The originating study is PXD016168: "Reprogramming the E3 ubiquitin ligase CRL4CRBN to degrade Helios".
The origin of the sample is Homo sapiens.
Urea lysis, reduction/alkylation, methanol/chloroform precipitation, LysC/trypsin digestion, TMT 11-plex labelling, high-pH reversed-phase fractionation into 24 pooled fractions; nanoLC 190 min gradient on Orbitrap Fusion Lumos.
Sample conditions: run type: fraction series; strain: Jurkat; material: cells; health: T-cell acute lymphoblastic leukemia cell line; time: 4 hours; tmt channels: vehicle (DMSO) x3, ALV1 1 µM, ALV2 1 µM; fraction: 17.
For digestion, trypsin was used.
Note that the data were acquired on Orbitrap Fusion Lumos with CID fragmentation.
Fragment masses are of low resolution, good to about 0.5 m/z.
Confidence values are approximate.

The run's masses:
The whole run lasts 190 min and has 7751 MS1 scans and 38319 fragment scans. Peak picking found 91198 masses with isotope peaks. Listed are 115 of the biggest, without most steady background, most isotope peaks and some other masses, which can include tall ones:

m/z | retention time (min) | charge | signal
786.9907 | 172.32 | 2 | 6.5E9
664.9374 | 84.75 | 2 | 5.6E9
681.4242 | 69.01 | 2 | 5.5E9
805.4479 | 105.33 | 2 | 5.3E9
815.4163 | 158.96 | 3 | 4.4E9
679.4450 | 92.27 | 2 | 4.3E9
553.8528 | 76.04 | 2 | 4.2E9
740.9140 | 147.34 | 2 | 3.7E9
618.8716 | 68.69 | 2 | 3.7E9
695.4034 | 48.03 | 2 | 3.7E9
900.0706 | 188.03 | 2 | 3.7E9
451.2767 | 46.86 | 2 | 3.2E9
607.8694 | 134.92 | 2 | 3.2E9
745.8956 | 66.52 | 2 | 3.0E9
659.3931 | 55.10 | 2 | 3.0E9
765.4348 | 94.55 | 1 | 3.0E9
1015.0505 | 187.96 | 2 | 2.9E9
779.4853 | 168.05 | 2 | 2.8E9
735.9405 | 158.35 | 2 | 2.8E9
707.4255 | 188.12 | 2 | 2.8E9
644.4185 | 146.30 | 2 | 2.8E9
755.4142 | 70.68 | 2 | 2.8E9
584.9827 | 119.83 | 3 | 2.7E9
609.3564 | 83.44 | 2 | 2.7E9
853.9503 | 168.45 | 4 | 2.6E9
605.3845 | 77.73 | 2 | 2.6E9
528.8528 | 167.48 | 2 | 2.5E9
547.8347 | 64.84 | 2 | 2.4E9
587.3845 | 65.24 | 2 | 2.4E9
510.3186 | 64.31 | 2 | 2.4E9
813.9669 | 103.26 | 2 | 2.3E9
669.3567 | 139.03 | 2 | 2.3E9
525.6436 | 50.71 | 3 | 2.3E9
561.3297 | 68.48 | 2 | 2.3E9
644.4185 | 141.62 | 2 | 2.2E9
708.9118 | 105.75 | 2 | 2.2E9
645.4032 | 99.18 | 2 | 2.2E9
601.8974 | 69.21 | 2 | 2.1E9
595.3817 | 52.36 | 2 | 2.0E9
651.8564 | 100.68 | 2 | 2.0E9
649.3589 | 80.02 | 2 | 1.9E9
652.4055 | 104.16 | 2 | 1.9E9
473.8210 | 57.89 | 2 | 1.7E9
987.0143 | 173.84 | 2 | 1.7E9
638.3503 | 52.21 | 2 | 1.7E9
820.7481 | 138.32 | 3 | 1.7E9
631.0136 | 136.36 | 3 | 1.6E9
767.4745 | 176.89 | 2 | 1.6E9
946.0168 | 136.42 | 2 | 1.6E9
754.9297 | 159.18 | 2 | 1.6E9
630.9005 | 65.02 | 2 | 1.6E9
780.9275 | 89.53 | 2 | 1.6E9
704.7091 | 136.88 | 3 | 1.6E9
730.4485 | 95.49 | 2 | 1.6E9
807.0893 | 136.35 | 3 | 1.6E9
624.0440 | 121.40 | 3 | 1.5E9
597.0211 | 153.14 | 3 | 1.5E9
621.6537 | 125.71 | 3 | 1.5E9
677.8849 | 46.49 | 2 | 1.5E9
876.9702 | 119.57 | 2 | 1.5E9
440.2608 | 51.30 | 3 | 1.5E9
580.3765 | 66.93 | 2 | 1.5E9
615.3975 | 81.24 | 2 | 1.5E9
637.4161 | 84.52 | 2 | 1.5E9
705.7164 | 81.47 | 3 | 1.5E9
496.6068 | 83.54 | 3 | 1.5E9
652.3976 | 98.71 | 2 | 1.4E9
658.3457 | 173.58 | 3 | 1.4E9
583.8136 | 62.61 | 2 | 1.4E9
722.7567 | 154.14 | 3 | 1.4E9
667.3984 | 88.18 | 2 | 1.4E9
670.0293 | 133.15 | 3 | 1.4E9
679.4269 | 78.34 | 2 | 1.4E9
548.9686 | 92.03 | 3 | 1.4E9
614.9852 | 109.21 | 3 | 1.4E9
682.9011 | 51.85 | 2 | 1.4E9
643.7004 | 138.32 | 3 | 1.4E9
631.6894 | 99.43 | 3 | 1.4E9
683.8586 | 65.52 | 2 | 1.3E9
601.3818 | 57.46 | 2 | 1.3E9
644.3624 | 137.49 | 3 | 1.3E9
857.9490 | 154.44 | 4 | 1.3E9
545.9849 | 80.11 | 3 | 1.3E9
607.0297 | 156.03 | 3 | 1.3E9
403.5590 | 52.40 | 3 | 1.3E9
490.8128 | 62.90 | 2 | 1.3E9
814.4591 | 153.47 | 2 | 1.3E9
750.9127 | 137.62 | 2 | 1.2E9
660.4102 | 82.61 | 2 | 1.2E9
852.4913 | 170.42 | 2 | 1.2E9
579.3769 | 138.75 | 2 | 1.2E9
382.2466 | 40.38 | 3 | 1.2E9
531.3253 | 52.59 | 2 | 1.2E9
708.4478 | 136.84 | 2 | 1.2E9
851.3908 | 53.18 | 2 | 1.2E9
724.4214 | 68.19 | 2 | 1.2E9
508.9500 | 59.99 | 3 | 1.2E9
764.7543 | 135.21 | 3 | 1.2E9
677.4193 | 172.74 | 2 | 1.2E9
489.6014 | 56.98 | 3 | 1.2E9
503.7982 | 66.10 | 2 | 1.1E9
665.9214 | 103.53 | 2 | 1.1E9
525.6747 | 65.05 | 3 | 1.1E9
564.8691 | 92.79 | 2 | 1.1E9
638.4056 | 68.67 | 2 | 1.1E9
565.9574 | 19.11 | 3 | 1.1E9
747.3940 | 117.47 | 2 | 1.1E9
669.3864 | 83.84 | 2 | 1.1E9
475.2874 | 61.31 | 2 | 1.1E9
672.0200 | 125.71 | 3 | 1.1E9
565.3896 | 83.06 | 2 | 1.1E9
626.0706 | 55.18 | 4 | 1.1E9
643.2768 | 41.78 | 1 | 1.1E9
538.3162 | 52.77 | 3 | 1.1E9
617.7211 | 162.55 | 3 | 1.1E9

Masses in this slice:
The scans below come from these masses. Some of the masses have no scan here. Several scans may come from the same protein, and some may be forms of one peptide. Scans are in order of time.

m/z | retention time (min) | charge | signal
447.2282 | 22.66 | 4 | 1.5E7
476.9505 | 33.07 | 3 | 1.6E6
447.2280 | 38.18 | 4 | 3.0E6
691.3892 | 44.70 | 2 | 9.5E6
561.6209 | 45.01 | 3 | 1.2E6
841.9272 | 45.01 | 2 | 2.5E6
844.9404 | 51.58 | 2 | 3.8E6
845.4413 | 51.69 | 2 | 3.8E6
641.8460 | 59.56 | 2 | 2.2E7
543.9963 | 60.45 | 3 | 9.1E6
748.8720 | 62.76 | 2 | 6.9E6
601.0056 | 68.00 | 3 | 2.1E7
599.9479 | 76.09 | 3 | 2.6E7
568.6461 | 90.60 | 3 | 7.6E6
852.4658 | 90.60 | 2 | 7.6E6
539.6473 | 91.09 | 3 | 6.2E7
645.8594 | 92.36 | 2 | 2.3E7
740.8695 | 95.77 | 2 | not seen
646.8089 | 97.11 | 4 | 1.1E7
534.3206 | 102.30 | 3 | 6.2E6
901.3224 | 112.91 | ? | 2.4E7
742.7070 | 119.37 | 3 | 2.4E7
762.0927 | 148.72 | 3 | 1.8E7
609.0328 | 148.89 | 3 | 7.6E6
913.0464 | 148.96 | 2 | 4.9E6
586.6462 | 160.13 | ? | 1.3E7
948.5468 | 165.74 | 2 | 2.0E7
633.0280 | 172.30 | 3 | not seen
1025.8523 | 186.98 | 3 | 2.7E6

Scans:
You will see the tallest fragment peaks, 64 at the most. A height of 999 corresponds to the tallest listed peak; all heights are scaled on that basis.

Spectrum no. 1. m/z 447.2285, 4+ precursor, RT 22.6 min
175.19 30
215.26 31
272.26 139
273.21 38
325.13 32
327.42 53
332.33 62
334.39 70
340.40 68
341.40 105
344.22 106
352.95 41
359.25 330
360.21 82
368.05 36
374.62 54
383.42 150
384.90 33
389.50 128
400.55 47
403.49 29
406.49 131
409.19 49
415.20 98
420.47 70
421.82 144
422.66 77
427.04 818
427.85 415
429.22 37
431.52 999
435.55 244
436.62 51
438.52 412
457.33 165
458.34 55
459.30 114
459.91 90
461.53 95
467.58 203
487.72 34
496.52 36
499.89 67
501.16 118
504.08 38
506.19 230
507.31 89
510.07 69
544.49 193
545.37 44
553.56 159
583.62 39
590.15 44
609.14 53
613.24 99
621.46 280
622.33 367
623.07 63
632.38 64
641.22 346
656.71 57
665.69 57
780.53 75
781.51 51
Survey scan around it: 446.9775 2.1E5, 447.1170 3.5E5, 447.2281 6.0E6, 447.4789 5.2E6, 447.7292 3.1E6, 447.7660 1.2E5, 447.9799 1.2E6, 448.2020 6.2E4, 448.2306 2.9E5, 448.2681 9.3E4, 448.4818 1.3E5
Top hit: (tmt)-NISHVHTM(ox)DFSPR [99%]
Annotated peaks: y1 = 175.19, y2 = 272.26, b4++ = 341.40, b1 = 344.22, y3 = 359.25, y3 13C = 360.21, y6++ = 384.90, b8+++ = 389.50, y10+++ = 415.20, y7++ = 435.55, b2 = 457.33, b2 13C = 458.34, b6++ = 459.30, y4 = 506.19, y4 13C = 507.31, b3 or y9-H2O++ = 544.49, y9++ = 553.56, y5 = 621.46, b9++ = 641.22, b5 = 780.53

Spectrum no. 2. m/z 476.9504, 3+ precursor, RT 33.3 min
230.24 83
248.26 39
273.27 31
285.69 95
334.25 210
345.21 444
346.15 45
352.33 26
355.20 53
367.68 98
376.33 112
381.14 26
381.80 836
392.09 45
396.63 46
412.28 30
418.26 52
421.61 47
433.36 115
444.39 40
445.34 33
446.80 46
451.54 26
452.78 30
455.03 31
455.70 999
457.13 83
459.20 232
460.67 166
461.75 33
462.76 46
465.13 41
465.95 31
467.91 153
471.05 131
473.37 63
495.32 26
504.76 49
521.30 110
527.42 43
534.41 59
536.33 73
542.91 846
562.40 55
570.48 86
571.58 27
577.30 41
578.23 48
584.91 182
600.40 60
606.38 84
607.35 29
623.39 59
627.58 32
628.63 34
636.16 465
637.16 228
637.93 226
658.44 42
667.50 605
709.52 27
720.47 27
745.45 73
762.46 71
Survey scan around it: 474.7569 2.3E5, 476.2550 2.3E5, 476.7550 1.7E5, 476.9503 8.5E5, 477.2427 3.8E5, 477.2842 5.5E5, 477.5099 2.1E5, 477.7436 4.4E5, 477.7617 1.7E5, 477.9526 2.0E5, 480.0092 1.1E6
Top hit: (tmt)-N(deam)NFRPPPK(tmt) [95%]
Annotated peaks: b2++ = 230.24, y3++ = 285.69, y4++ = 334.25, b1 = 345.21, y1 = 376.33, b4++ = 381.80, y5++ = 412.28, b2 = 459.20, precursor-H2O+++ = 471.05, y2 = 473.37, y7++ = 542.91, y3 = 570.48, y3 13C = 571.58, b3 = 606.38, b3 13C = 607.35, y4 = 667.50, b4 = 762.46

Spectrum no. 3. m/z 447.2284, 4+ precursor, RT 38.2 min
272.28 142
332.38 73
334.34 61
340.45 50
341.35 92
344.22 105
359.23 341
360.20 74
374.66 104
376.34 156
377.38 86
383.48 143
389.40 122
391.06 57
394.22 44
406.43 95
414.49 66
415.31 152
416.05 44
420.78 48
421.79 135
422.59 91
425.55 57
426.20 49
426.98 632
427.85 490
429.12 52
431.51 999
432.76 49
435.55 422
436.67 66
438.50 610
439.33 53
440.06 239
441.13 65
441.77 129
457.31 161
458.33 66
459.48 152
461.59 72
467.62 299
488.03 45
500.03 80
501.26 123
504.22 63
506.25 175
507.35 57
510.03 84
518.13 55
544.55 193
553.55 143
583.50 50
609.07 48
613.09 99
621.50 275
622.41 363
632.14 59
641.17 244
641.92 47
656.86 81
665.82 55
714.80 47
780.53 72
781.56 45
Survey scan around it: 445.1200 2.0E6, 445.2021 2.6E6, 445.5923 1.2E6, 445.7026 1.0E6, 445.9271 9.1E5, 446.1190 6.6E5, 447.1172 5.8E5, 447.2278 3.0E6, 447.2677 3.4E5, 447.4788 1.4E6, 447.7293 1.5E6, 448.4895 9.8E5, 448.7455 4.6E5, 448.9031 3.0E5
The same precursor as scan 1, but 16 min later. Shared peaks include scan 1's b5, b6++, b9++, y2, y3, y4, y7++ and y9++.
Top hit: (tmt)-NISHVHTM(ox)DFSPR [99%]
Annotated peaks: y2 = 272.28, b4++ = 341.35, b1 = 344.22, y3 = 359.23, y3 13C = 360.20, y7++ = 435.55, b2 = 457.31, b2 13C = 458.33, b6++ = 459.48, y4 = 506.25, y4 13C = 507.35, b7++ = 510.03, y9++ = 553.55, b8++ = 583.50, b9++ = 641.17, b5 = 780.53, b5 13C = 781.56

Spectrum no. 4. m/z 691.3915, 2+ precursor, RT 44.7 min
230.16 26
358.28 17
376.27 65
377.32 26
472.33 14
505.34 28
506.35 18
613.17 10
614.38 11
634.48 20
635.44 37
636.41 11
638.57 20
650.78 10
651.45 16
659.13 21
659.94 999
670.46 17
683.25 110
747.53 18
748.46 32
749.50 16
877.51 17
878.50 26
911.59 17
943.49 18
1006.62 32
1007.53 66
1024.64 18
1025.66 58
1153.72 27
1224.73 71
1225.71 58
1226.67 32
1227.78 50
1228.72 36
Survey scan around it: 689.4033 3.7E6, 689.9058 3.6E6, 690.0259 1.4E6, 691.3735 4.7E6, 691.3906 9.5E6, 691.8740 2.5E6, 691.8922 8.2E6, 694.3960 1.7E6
Top hit: (tmt)-QNYLEEK(tmt) [99%]
Annotated peaks: y1 = 376.27, b2 = 472.33, y2 = 505.34, y3 = 634.48, b3 = 635.44, b3 13C = 636.41, precursor-NH3++ = 683.25, b4 = 748.46, b4 13C = 749.50, b5 = 877.51, y6-NH3 = 1007.53

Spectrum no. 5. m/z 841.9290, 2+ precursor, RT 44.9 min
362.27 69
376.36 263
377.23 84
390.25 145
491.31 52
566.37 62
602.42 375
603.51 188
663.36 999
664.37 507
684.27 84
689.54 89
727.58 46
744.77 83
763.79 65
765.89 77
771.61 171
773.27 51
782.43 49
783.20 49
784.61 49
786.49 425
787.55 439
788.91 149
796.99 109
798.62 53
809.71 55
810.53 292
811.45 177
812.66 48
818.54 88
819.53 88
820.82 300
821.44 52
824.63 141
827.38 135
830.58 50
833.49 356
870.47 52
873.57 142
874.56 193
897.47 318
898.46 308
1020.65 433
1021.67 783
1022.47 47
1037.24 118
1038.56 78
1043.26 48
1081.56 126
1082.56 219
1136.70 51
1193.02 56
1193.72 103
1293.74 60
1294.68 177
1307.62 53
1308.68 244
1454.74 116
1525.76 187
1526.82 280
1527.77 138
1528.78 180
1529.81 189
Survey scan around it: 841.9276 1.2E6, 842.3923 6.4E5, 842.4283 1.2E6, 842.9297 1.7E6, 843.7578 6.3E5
Top hit: (tmt)-C(cam)TGDFSPSPEK(tmt) [99%]
Annotated peaks: a1 = 362.27, y1 = 376.36, y1 13C = 377.23, b1 = 390.25, b2 = 491.31, y3 = 602.42, y3 13C = 603.51, b4 = 663.36, b4 13C = 664.37, y4 = 689.54, a5 = 782.43, y5 = 786.49, b5 = 810.53, b5 13C = 811.45, y6 = 873.57, b6 = 897.47, y7 = 1020.65, b8 = 1081.56, y10 = 1293.74, b10 = 1307.62

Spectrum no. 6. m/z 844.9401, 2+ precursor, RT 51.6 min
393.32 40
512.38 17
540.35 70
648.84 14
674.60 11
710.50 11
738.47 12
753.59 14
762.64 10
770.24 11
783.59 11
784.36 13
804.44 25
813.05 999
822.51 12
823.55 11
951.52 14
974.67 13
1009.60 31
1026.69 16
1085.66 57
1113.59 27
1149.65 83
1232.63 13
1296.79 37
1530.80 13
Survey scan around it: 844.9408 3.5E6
Top hit: (tmt)-YFPGQESQM(ox)K(tmt) [90%]
Annotated peaks: b1 = 393.32, a2 = 512.38, b2 = 540.35, y4 = 738.47, b5-H2O = 804.44, b5 = 822.51, b6 = 951.52, y8 = 1149.65

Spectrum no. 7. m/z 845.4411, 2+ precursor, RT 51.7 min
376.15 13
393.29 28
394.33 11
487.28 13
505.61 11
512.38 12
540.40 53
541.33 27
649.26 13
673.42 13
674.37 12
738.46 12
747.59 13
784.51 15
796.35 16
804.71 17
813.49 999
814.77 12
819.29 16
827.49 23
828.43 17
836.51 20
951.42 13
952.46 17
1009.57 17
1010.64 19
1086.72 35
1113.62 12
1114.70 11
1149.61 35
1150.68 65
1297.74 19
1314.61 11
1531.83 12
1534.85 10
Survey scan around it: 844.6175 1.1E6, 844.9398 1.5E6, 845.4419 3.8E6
Top hit: (tmt)-YFPGQESQM(ox)K(tmt) with an M+1 precursor [55%]
Annotated peaks: b1 = 393.29, b2 = 540.40

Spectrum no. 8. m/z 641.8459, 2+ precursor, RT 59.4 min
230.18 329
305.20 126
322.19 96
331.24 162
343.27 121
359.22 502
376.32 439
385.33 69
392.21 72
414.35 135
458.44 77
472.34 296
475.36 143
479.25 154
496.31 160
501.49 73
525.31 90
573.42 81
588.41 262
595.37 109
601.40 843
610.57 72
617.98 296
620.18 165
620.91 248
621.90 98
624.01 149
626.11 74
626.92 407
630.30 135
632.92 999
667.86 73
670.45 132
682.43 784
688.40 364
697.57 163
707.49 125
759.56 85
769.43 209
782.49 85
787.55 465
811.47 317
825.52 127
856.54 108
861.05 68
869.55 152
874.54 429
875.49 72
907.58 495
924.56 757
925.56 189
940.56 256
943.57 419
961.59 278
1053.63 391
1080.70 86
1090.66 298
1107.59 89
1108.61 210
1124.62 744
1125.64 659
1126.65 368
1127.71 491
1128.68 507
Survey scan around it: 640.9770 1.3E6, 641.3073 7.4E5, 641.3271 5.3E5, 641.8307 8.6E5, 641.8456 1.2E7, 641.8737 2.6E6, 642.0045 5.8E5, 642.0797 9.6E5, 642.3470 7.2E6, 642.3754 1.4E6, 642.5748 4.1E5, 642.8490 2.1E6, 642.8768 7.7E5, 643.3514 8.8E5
Top hit: (tmt)-ELESVSSFR [99%]
Annotated peaks: y2-NH3 = 305.20, y2 = 322.19, a1 = 331.24, b1 = 359.22, y3-NH3 = 392.21, b2 = 472.34, y4-NH3 = 479.25, y4 = 496.31, a3 = 573.42, y5 = 595.37, b3 = 601.40, precursor-H2O++ = 632.92, b4-H2O = 670.45, y6 = 682.43, b4 = 688.40, b5-H2O = 769.43, b5 = 787.55, y7 = 811.47, b6-H2O = 856.54, b6 = 874.54, b6 13C = 875.49, y8 = 924.56, y8 13C = 925.56, b7-H2O = 943.57, b7 = 961.59, b8-H2O = 1090.66, b8 = 1108.61

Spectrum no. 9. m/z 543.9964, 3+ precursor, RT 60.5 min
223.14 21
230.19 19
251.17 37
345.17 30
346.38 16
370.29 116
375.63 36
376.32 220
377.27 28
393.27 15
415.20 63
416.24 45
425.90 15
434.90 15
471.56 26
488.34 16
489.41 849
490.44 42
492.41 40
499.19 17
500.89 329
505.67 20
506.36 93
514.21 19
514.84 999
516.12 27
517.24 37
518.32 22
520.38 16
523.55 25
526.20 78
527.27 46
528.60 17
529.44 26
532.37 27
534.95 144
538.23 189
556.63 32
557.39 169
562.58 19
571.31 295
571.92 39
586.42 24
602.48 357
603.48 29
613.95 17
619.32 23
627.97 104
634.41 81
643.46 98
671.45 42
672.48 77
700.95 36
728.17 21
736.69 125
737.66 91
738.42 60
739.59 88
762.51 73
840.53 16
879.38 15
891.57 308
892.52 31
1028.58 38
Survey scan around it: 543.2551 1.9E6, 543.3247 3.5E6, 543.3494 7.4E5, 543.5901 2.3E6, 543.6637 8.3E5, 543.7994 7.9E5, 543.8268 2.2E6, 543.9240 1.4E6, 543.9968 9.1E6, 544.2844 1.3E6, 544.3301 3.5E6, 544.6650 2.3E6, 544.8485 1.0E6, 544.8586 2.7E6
Top hit: (tmt)-YLQQEHIIK(tmt) [99%]
Annotated peaks: y4++ = 370.29, y1 = 376.32, y1 13C = 377.27, b1 = 393.27, y2 = 489.41, y2 13C = 490.44, b2 = 506.36, b6++ = 514.84, precursor-H2O+++ = 538.23, b7++ = 571.31, y3 = 602.48, y3 13C = 603.48, b8++ = 627.97, b3 = 634.41, y4 = 739.59, b4 = 762.51, b5 = 891.57, b5 13C = 892.52, b6 = 1028.58

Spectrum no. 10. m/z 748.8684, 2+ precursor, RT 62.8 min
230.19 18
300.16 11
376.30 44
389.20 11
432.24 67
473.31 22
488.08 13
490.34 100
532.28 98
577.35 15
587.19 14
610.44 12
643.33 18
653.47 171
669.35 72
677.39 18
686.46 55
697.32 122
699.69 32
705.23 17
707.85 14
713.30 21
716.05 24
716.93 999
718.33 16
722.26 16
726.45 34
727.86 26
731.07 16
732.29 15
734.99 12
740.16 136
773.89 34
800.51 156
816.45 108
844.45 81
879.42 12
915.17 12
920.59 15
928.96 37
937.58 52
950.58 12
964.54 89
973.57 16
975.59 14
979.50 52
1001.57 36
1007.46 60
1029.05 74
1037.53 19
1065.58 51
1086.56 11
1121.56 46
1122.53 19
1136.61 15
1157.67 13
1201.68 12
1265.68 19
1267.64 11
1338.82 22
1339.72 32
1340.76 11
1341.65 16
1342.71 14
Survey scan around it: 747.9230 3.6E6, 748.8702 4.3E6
Top hit: (tmt)-MSEIM(ox)IDAEGR [70%]
Annotated peaks: y4 = 432.24, precursor-H2O++ = 740.16, b7 = 1065.58

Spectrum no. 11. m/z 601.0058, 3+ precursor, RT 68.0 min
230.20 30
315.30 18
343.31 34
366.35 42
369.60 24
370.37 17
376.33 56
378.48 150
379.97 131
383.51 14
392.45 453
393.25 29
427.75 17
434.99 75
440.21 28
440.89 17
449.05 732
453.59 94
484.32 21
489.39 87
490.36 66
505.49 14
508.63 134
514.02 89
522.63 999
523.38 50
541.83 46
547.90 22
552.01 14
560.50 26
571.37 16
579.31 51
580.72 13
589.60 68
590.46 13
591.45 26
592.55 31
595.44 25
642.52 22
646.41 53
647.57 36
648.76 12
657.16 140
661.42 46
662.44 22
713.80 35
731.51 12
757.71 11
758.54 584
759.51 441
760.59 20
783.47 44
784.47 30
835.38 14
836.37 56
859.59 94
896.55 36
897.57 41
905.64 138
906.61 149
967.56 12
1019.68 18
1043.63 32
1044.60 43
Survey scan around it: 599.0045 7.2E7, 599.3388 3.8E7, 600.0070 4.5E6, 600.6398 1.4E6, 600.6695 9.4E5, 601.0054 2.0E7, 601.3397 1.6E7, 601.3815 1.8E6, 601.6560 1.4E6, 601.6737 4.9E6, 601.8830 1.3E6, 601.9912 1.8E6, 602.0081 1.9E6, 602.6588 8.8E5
Top hit: (tmt)-SSQNHLFPGDLK(tmt) [99%]
Annotated peaks: y5++ or y8-H2O+++ = 379.97, b5++ = 392.45, b6++ = 449.05, y6++ = 453.59, y2 = 489.39, b7++ = 522.63, b4 = 646.41, b10++ = 657.16, y4 = 661.42, y4 13C = 662.44, y5 = 758.54, b5 = 783.47, b6 = 896.55, y6 = 905.64, b7 = 1043.63

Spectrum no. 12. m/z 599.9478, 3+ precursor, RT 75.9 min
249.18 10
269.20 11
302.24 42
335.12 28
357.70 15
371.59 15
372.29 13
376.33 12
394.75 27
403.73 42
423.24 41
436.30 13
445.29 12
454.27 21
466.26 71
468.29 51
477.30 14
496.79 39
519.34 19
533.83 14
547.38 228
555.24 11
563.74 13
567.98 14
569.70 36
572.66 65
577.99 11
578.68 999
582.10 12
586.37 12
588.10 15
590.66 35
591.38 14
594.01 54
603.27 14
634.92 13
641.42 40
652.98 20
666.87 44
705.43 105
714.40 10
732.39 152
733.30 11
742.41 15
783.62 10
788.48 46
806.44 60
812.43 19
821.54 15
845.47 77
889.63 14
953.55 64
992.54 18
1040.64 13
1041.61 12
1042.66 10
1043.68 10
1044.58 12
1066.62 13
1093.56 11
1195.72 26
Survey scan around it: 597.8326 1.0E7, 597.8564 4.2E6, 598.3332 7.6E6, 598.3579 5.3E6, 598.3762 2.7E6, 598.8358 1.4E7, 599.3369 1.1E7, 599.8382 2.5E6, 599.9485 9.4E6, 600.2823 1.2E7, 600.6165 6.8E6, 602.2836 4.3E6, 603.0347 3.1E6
Top hit: (tmt)-AAM(ox)ADTFLEHMC(cam)R [99%]
Annotated peaks: y4++ = 302.24, y2 = 335.12, b6-H2O++ = 394.75, y6++ = 423.24, y3 = 466.26, b7-H2O++ = 468.29, y7++ = 496.79, y8++ = 547.38, precursor-H2O+++ = 594.01, b10++ = 666.87, b5 = 705.43, y5 = 732.39, y5 13C = 733.30, b6-H2O = 788.48, b6 = 806.44, y6 = 845.47, b7 = 953.55, b9 = 1195.72

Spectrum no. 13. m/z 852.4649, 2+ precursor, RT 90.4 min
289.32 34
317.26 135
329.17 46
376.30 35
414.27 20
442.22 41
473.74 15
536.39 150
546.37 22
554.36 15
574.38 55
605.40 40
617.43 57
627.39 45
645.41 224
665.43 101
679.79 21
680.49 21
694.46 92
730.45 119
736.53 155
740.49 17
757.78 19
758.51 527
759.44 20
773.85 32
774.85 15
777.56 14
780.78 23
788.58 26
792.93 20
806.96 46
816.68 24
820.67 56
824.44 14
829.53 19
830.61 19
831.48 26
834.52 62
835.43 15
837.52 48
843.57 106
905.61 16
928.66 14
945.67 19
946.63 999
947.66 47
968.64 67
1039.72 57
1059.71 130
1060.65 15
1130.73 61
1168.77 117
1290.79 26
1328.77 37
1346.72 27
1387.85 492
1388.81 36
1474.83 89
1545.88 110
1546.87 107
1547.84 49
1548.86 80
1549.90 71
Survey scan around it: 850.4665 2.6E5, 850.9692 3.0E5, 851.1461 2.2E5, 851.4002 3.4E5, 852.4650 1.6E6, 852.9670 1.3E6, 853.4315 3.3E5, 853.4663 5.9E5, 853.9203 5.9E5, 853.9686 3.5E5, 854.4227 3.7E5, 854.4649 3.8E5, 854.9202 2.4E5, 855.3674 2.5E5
Top hit: (tmt)-SPC(cam)ALPLAEC(cam)K(tmt) [99%]
Annotated peaks: a1 = 289.32, b1 = 317.26, y1 = 376.30, y2 = 536.39, a3 = 546.37, b3 = 574.38, a4 = 617.43, b4-H2O = 627.39, b4 = 645.41, y3 = 665.43, y10++ = 694.46, a5 = 730.45, y4 = 736.53, b5-H2O = 740.49, b5 = 758.51, b5 13C = 759.44, y5-H2O = 831.48, b6-H2O = 837.52, precursor-H2O++ = 843.57, y6 = 946.63, y6 13C = 947.66, b7 = 968.64, b8 = 1039.72, y7 = 1059.71, y7 13C = 1060.65, y8 = 1130.73, b9 = 1168.77, y9 = 1290.79, b10 = 1328.77, y10 = 1387.85, y10 13C = 1388.81

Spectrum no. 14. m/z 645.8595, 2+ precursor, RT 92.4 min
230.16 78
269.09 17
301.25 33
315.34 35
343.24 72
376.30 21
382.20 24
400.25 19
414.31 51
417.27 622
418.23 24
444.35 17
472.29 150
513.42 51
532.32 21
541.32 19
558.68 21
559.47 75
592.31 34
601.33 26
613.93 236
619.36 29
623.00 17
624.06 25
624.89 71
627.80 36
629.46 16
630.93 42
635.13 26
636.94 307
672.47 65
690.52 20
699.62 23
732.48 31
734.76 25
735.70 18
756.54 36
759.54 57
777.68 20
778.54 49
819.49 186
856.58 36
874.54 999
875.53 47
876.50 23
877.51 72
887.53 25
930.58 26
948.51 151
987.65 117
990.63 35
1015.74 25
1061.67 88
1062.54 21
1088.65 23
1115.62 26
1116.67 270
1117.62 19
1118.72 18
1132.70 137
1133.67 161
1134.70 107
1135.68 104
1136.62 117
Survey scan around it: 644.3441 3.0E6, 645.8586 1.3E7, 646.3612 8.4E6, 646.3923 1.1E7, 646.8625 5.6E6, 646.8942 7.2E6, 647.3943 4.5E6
Top hit: (tmt)-LESLSDLER [99%]
Annotated peaks: a1 = 315.34, b1 = 343.24, y3-NH3 = 400.25, y3 = 417.27, y3 13C = 418.23, a2 = 444.35, b2 = 472.29, y4 = 532.32, b3 = 559.47, y5-H2O = 601.33, y5 = 619.36, precursor-H2O++ = 636.94, b4 = 672.47, y6 = 732.48, b5 = 759.54, y7 = 819.49, b6-H2O = 856.58, b6 = 874.54, b6 13C = 875.53, y8-H2O = 930.58, y8 = 948.51, b7 = 987.65, a8 = 1088.65, b8 = 1116.67, b8 13C = 1117.62

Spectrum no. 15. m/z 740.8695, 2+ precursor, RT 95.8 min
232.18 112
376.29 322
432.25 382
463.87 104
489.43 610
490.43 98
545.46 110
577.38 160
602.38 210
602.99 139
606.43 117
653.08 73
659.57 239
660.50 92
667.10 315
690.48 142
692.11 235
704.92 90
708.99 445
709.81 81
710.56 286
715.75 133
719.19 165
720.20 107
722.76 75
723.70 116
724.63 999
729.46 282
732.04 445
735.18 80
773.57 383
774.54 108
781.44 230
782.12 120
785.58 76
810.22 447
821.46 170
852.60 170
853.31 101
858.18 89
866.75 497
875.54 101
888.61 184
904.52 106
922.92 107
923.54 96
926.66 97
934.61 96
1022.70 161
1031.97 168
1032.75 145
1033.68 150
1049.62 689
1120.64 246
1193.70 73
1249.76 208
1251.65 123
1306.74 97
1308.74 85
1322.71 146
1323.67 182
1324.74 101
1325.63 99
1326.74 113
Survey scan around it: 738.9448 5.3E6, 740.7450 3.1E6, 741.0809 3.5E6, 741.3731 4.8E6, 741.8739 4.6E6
Top hit: (tmt)-MSEIMIDAEGR [99%]
Annotated peaks: y2 = 232.18, y4 = 432.25, b3 = 577.38, b4 = 690.48, precursor-H2O++ = 732.04, b5 = 821.46, y8 = 904.52, b6 = 934.61, y9 = 1033.68, b7 = 1049.62, y10 or b8 = 1120.64, b9 = 1249.76, b10 = 1306.74

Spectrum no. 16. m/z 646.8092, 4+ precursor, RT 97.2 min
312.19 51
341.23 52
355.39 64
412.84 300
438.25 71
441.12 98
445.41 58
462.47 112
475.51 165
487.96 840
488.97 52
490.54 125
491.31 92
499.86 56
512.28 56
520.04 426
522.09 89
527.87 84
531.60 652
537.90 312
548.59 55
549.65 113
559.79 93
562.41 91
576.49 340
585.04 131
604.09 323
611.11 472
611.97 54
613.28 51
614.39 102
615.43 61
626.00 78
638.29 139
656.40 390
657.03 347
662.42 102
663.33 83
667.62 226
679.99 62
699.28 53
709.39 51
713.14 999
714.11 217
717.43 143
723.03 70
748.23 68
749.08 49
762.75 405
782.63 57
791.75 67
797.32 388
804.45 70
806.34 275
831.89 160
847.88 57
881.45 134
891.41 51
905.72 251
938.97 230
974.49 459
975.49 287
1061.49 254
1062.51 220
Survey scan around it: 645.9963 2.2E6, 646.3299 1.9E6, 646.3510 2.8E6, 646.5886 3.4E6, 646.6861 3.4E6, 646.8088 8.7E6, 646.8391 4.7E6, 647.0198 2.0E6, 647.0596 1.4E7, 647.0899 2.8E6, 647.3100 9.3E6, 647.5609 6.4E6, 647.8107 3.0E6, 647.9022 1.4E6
Top hit: (tmt)-SASPHDVDLC(cam)LVSPC(cam)EFEHR [99%]
Annotated peaks: y2 = 312.19, b5++ = 355.39, b6++ = 412.84, y3 = 441.12, b7++ = 462.47, b3 = 475.51, y7++ = 487.96, b8++ = 520.04, y8++ = 531.60, b9++ = 576.49, b10++ = 656.40, b5 = 709.39, b11++ = 713.14, y5 = 717.43, b12++ = 762.75, b13++ or b6-H2O = 806.34, y7 = 974.49, y7 13C = 975.49, y8 = 1061.49

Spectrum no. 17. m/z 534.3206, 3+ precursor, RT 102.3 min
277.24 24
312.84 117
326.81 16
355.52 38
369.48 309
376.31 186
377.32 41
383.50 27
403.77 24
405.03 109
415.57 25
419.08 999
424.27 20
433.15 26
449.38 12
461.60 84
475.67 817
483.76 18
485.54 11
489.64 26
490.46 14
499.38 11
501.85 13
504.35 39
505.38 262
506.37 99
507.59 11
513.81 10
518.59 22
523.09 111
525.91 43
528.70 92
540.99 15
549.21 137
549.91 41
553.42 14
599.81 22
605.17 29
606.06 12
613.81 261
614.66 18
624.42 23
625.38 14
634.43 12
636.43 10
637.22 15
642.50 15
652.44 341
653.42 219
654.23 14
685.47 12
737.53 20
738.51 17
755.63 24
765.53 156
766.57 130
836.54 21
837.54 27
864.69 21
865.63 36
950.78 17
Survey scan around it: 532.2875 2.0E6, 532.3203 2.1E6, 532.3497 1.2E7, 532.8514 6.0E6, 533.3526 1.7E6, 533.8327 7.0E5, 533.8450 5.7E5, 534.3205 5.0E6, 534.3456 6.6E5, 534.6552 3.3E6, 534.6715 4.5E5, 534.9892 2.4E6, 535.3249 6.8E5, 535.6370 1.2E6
Top hit: (tmt)-GEHALVLFEK(tmt) [99%]
Annotated peaks: b3++ = 277.24, b4++ = 312.84, b5++ = 369.48, y1 = 376.31, y1 13C = 377.32, y4++ = 383.50, b6++ = 419.08, b7++ = 475.67, y6++ = 489.64, y2 = 505.38, y2 13C = 506.37, precursor-H2O+++ = 528.70, b8++ = 549.21, b9++ = 613.81, b4 = 624.42, y3 = 652.44, b5 = 737.53, y4 = 765.53, b6 = 836.54, y5 = 864.69

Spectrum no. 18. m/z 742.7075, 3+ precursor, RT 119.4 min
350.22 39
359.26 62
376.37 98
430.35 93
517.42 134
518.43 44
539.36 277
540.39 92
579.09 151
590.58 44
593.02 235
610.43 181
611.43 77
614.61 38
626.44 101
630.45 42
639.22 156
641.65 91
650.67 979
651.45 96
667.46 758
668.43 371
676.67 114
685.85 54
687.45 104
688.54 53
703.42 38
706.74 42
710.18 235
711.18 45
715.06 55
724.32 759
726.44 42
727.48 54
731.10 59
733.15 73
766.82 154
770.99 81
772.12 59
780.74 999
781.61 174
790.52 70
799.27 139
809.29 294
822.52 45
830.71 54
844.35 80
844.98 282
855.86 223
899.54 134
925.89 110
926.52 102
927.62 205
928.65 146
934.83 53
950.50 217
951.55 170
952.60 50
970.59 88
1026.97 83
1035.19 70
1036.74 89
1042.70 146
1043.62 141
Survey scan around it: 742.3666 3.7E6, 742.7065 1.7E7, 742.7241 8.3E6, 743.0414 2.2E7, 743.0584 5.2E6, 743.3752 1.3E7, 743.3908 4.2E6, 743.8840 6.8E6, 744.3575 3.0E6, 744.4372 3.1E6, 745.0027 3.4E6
Top hit: (tmt)-EWGTSC(cam)PHDFLGAYK(tmt) [99%]
Annotated peaks: b1 = 359.26, y1 = 376.37, a2 = 517.42, y2 = 539.36, y2 13C = 540.39, y8++ = 590.58, b8++ = 593.02, y3 = 610.43, y3 13C = 611.43, y9++ = 639.22, b9++ = 650.67, y4 = 667.46, y4 13C = 668.43, b4 = 703.42, b10++ = 724.32, b11++ or y5 = 780.74, b5 = 790.52, y6 = 927.62, y6 13C = 928.65, b6 = 950.50, y7 = 1042.70

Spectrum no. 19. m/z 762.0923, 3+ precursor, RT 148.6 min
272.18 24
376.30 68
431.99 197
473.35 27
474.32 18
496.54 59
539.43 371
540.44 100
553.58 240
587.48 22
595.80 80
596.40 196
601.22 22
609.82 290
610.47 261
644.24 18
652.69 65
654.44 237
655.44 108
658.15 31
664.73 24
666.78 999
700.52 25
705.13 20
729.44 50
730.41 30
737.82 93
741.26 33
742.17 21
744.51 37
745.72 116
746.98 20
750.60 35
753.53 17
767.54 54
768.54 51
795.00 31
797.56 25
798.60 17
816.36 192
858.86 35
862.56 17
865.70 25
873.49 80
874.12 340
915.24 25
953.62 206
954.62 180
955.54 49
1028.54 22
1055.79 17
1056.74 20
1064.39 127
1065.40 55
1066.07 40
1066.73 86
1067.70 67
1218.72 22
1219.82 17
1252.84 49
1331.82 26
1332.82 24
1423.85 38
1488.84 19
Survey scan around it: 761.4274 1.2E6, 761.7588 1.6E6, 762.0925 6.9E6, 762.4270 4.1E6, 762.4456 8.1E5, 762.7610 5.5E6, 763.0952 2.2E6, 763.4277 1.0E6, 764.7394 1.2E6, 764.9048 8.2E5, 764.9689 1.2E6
Top hit: (tmt)-K(tmt)C(cam)DENILWLDYK(tmt) [99%]
Annotated peaks: y1 = 376.30, b3++ = 431.99, b4++ = 496.54, y2 = 539.43, y2 13C = 540.44, b5++ = 553.58, b1 = 587.48, b6++ = 609.82, y3 = 654.44, y3 13C = 655.44, b7++ = 666.78, b2-H2O = 729.44, b2-H2O 13C = 730.41, y4 = 767.54, b9++ = 816.36, b3 = 862.56, b10++ = 873.49, y5 = 953.62, y6 = 1066.73, y6 13C = 1067.70, b6 = 1218.72, b6 13C = 1219.82, b7 = 1331.82, b7 13C = 1332.82

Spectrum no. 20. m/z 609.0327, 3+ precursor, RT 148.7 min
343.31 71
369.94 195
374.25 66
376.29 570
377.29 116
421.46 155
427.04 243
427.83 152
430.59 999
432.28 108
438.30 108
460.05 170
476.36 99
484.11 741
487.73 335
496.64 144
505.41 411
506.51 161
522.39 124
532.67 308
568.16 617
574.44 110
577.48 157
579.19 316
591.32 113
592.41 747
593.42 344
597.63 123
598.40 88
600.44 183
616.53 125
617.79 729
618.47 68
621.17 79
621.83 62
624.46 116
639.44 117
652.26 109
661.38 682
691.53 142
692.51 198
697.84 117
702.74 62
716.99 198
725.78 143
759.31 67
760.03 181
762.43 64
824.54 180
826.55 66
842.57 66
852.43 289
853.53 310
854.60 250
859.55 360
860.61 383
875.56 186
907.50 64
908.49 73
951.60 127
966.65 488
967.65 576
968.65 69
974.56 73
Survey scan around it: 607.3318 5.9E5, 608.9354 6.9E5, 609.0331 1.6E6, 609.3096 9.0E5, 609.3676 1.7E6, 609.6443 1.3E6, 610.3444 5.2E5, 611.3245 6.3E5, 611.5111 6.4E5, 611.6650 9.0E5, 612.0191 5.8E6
Top hit: (tmt)-LPGAAVDLPAVSEK(tmt) [99%]
Annotated peaks: b1 = 343.31, y1 = 376.29, y1 13C = 377.29, b8++ = 484.11, y2 = 505.41, y2 13C = 506.51, b9++ = 532.67, b10++ = 568.16, y3 = 592.41, y3 13C = 593.42, b11++ = 617.79, b5 = 639.44, b12++ = 661.38, y4 = 691.53, b13++ = 725.78, y5 = 762.43, y6-NH3 = 842.57, b7 = 853.53, y6 = 859.55, b8 = 966.65

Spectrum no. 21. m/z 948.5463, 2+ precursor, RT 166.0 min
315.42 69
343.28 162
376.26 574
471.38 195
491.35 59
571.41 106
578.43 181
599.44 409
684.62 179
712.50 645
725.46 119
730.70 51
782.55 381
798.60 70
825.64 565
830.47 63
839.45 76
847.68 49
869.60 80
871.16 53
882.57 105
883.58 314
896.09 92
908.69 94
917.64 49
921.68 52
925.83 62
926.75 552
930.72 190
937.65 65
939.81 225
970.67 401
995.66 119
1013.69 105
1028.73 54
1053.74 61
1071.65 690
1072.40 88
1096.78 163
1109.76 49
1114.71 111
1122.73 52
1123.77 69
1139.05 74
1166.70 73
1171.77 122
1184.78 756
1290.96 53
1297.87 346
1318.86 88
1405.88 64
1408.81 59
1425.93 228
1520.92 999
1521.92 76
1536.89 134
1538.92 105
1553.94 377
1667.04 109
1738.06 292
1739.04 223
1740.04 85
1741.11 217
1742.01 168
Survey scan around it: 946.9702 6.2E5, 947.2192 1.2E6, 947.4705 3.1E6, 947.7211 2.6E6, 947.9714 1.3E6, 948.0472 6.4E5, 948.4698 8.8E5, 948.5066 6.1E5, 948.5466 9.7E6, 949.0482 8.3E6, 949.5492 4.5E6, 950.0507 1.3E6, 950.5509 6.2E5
Top hit: (tmt)-IQQILTSTGFSDK(tmt) [99%]
Annotated peaks: a1 = 315.42, b1 = 343.28, y1 = 376.26, b2 = 471.38, y2 = 491.35, a3 = 571.41, y3 = 578.43, b3 = 599.44, a4 = 684.62, b4 = 712.50, y4 = 725.46, y5 = 782.55, b5 = 825.64, y6 = 883.58, b6-H2O = 908.69, b6 = 926.75, precursor-H2O++ = 939.81, y7 = 970.67, b7-H2O = 995.66, b7 = 1013.69, y8-H2O = 1053.74, y8 = 1071.65, b8-H2O = 1096.78, b8 = 1114.71, y9-H2O = 1166.70, b9 = 1171.77, y9 = 1184.78, a10 = 1290.96, y10 = 1297.87, b10 = 1318.86, b11 = 1405.88, y11-NH3 = 1408.81, y11 = 1425.93, b12 = 1520.92, b12 13C = 1521.92, y12-NH3 = 1536.89, y12 = 1553.94

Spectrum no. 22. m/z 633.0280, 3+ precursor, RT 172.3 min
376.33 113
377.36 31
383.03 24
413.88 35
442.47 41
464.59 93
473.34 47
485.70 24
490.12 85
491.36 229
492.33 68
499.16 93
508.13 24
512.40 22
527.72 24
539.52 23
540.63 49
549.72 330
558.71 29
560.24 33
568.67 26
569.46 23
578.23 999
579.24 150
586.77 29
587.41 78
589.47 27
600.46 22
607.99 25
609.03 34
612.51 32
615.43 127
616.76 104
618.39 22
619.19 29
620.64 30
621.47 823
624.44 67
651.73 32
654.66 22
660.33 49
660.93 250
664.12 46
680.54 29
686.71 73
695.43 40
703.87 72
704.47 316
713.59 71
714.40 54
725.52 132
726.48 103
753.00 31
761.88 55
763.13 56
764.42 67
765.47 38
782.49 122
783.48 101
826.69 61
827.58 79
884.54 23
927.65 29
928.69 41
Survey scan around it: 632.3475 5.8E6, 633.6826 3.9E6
Relative to scan 21, this peptide measures about 0.98 Da heavier. Shared peaks include scan 21's y1, y2, y4 and y5.
Top hit: (tmt)-IQQ(deam)ILTSTGFSDK(tmt) [50%] or (tmt)-IQ(deam)QILTSTGFSDK(tmt) [45%]
Annotated peaks (best match): y1 = 376.33, y1 13C = 377.36, b6++ = 464.59, y2-H2O = 473.34, y2 = 491.36, y2 13C = 492.33, b8-H2O++ = 549.72, y3 or b9-H2O++ = 578.23, b3 = 600.46, b4 = 713.59, y4 = 725.52, y5-H2O = 764.42, y5 = 782.49, b6 = 927.65

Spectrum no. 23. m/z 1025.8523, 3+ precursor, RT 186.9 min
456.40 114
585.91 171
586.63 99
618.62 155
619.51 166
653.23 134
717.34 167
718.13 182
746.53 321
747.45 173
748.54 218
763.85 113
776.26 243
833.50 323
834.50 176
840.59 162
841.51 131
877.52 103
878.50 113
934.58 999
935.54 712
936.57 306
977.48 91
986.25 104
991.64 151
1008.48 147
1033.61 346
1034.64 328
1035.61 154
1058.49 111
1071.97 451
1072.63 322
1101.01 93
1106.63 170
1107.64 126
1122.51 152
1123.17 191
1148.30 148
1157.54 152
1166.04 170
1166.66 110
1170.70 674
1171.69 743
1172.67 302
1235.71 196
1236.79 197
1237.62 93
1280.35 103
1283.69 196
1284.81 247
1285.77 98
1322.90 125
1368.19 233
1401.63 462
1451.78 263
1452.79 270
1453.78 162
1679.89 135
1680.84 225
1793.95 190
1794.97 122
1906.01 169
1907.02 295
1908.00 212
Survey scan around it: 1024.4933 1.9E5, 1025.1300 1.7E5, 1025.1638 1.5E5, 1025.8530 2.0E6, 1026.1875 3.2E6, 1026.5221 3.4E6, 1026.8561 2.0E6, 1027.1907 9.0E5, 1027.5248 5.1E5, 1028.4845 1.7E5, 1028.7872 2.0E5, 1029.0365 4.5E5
Top hit: (tmt)-ILYEENDESEVEIIHVTSPMLETR [99%]
Annotated peaks: b2 = 456.40, y10++ = 585.91, b3 = 619.51, y6 = 746.53, y6 13C = 747.45, b4 = 748.54, y13++ = 763.85, y7 = 833.50, y7 13C = 834.50, b12++ = 840.59, b5 or y15++ = 877.52, y8 = 934.58, y8 13C = 935.54, b6 = 991.64, y9 = 1033.61, b16++ = 1071.97, b7 = 1106.63, b7 13C = 1107.64, b17++ = 1122.51, b18++ = 1166.04, y10 = 1170.70, b8 = 1235.71, y11 = 1283.69, b10 = 1451.78, b10 13C = 1452.79, b12 = 1679.89, b14 = 1906.01

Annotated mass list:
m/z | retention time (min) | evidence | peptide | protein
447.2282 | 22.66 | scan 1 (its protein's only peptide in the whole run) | (tmt)-NISHVHTM(ox)DFSPR | UTP18 (rests on one peptide)
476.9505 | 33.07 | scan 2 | (tmt)-N(deam)NFRPPPK(tmt) | DIMT1
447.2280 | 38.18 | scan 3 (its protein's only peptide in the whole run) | (tmt)-NISHVHTM(ox)DFSPR | UTP18 (rests on one peptide)
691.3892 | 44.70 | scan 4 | (tmt)-QNYLEEK(tmt) | TASOR2
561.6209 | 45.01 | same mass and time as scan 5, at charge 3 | (tmt)-C(cam)TGDFSPSPEK(tmt) | TASOR2
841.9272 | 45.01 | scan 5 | (tmt)-C(cam)TGDFSPSPEK(tmt) | TASOR2
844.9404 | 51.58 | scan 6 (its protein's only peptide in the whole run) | (tmt)-YFPGQESQM(ox)K(tmt) | TMUB2 (rests on one peptide)
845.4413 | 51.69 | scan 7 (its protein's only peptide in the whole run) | (tmt)-YFPGQESQM(ox)K(tmt) with an M+1 precursor (uncertain) | TMUB2, if the peptide is right (rests on one peptide)
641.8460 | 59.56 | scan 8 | (tmt)-ELESVSSFR | MTMR3
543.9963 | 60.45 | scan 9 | (tmt)-YLQQEHIIK(tmt) | CCDC186
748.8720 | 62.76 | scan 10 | (tmt)-MSEIM(ox)IDAEGR (uncertain) | DPP8, if the peptide is right
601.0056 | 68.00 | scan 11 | (tmt)-SSQNHLFPGDLK(tmt) | TASOR2
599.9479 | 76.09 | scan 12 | (tmt)-AAM(ox)ADTFLEHMC(cam)R | PKM
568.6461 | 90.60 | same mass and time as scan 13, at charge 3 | (tmt)-SPC(cam)ALPLAEC(cam)K(tmt) | MTMR3
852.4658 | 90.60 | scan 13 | (tmt)-SPC(cam)ALPLAEC(cam)K(tmt) | MTMR3
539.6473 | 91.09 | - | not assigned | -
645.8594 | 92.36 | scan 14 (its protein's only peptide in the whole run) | (tmt)-LESLSDLER | KDM5B (rests on one peptide)
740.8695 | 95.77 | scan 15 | (tmt)-MSEIMIDAEGR | DPP8
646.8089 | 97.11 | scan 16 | (tmt)-SASPHDVDLC(cam)LVSPC(cam)EFEHR | MAP1S
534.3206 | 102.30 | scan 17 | (tmt)-GEHALVLFEK(tmt) | CCDC186
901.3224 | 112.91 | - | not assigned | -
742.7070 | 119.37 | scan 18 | (tmt)-EWGTSC(cam)PHDFLGAYK(tmt) | C1orf50
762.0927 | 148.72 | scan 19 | (tmt)-K(tmt)C(cam)DENILWLDYK(tmt) | PKM
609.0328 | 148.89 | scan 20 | (tmt)-LPGAAVDLPAVSEK(tmt) | PKM
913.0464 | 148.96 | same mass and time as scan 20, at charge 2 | (tmt)-LPGAAVDLPAVSEK(tmt) | PKM
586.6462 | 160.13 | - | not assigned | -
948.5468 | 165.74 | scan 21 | (tmt)-IQQILTSTGFSDK(tmt) | DIMT1
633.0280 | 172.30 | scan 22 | (tmt)-IQQ(deam)ILTSTGFSDK(tmt) (site uncertain) | DIMT1
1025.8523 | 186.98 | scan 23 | (tmt)-ILYEENDESEVEIIHVTSPMLETR | DPP8

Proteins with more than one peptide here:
- Scans 2, 21 and 22: 2 peptides of Dimethyladenosine transferase (DIMT1, Q9UNQ2). These scans cover residues 194-201 and 276-288 of its 313 residues.
- Scans 4, 5 and 11: 3 peptides of Protein TASOR 2 (TASOR2, Q5VWN6). These scans cover residues 76-82, 1534-1544 and 1613-1624 of its 2430 residues.
- Scans 8 and 13: 2 peptides of Phosphatidylinositol-3,5-bisphosphate 3-phosphatase MTMR3 (MTMR3, Q13615). These scans cover residues 205-213 and 913-923 of its 1198 residues.
- Scans 9 and 17: 2 peptides of Coiled-coil domain-containing protein 186 (CCDC186, Q7Z3E2). These scans cover residues 187-196 and 202-210 of its 898 residues.
- Scans 12, 19 and 20: 3 peptides of Pyruvate kinase PKM (PKM, P14618). These scans cover residues 20-32, 151-162 and 211-224 of its 531 residues.
- Scans 15 and 23: 2 peptides of Dipeptidyl peptidase 8 (DPP8, Q6V1X1). These scans cover residues 301-324 and 345-355 of its 898 residues. Scan 10 may belong here too.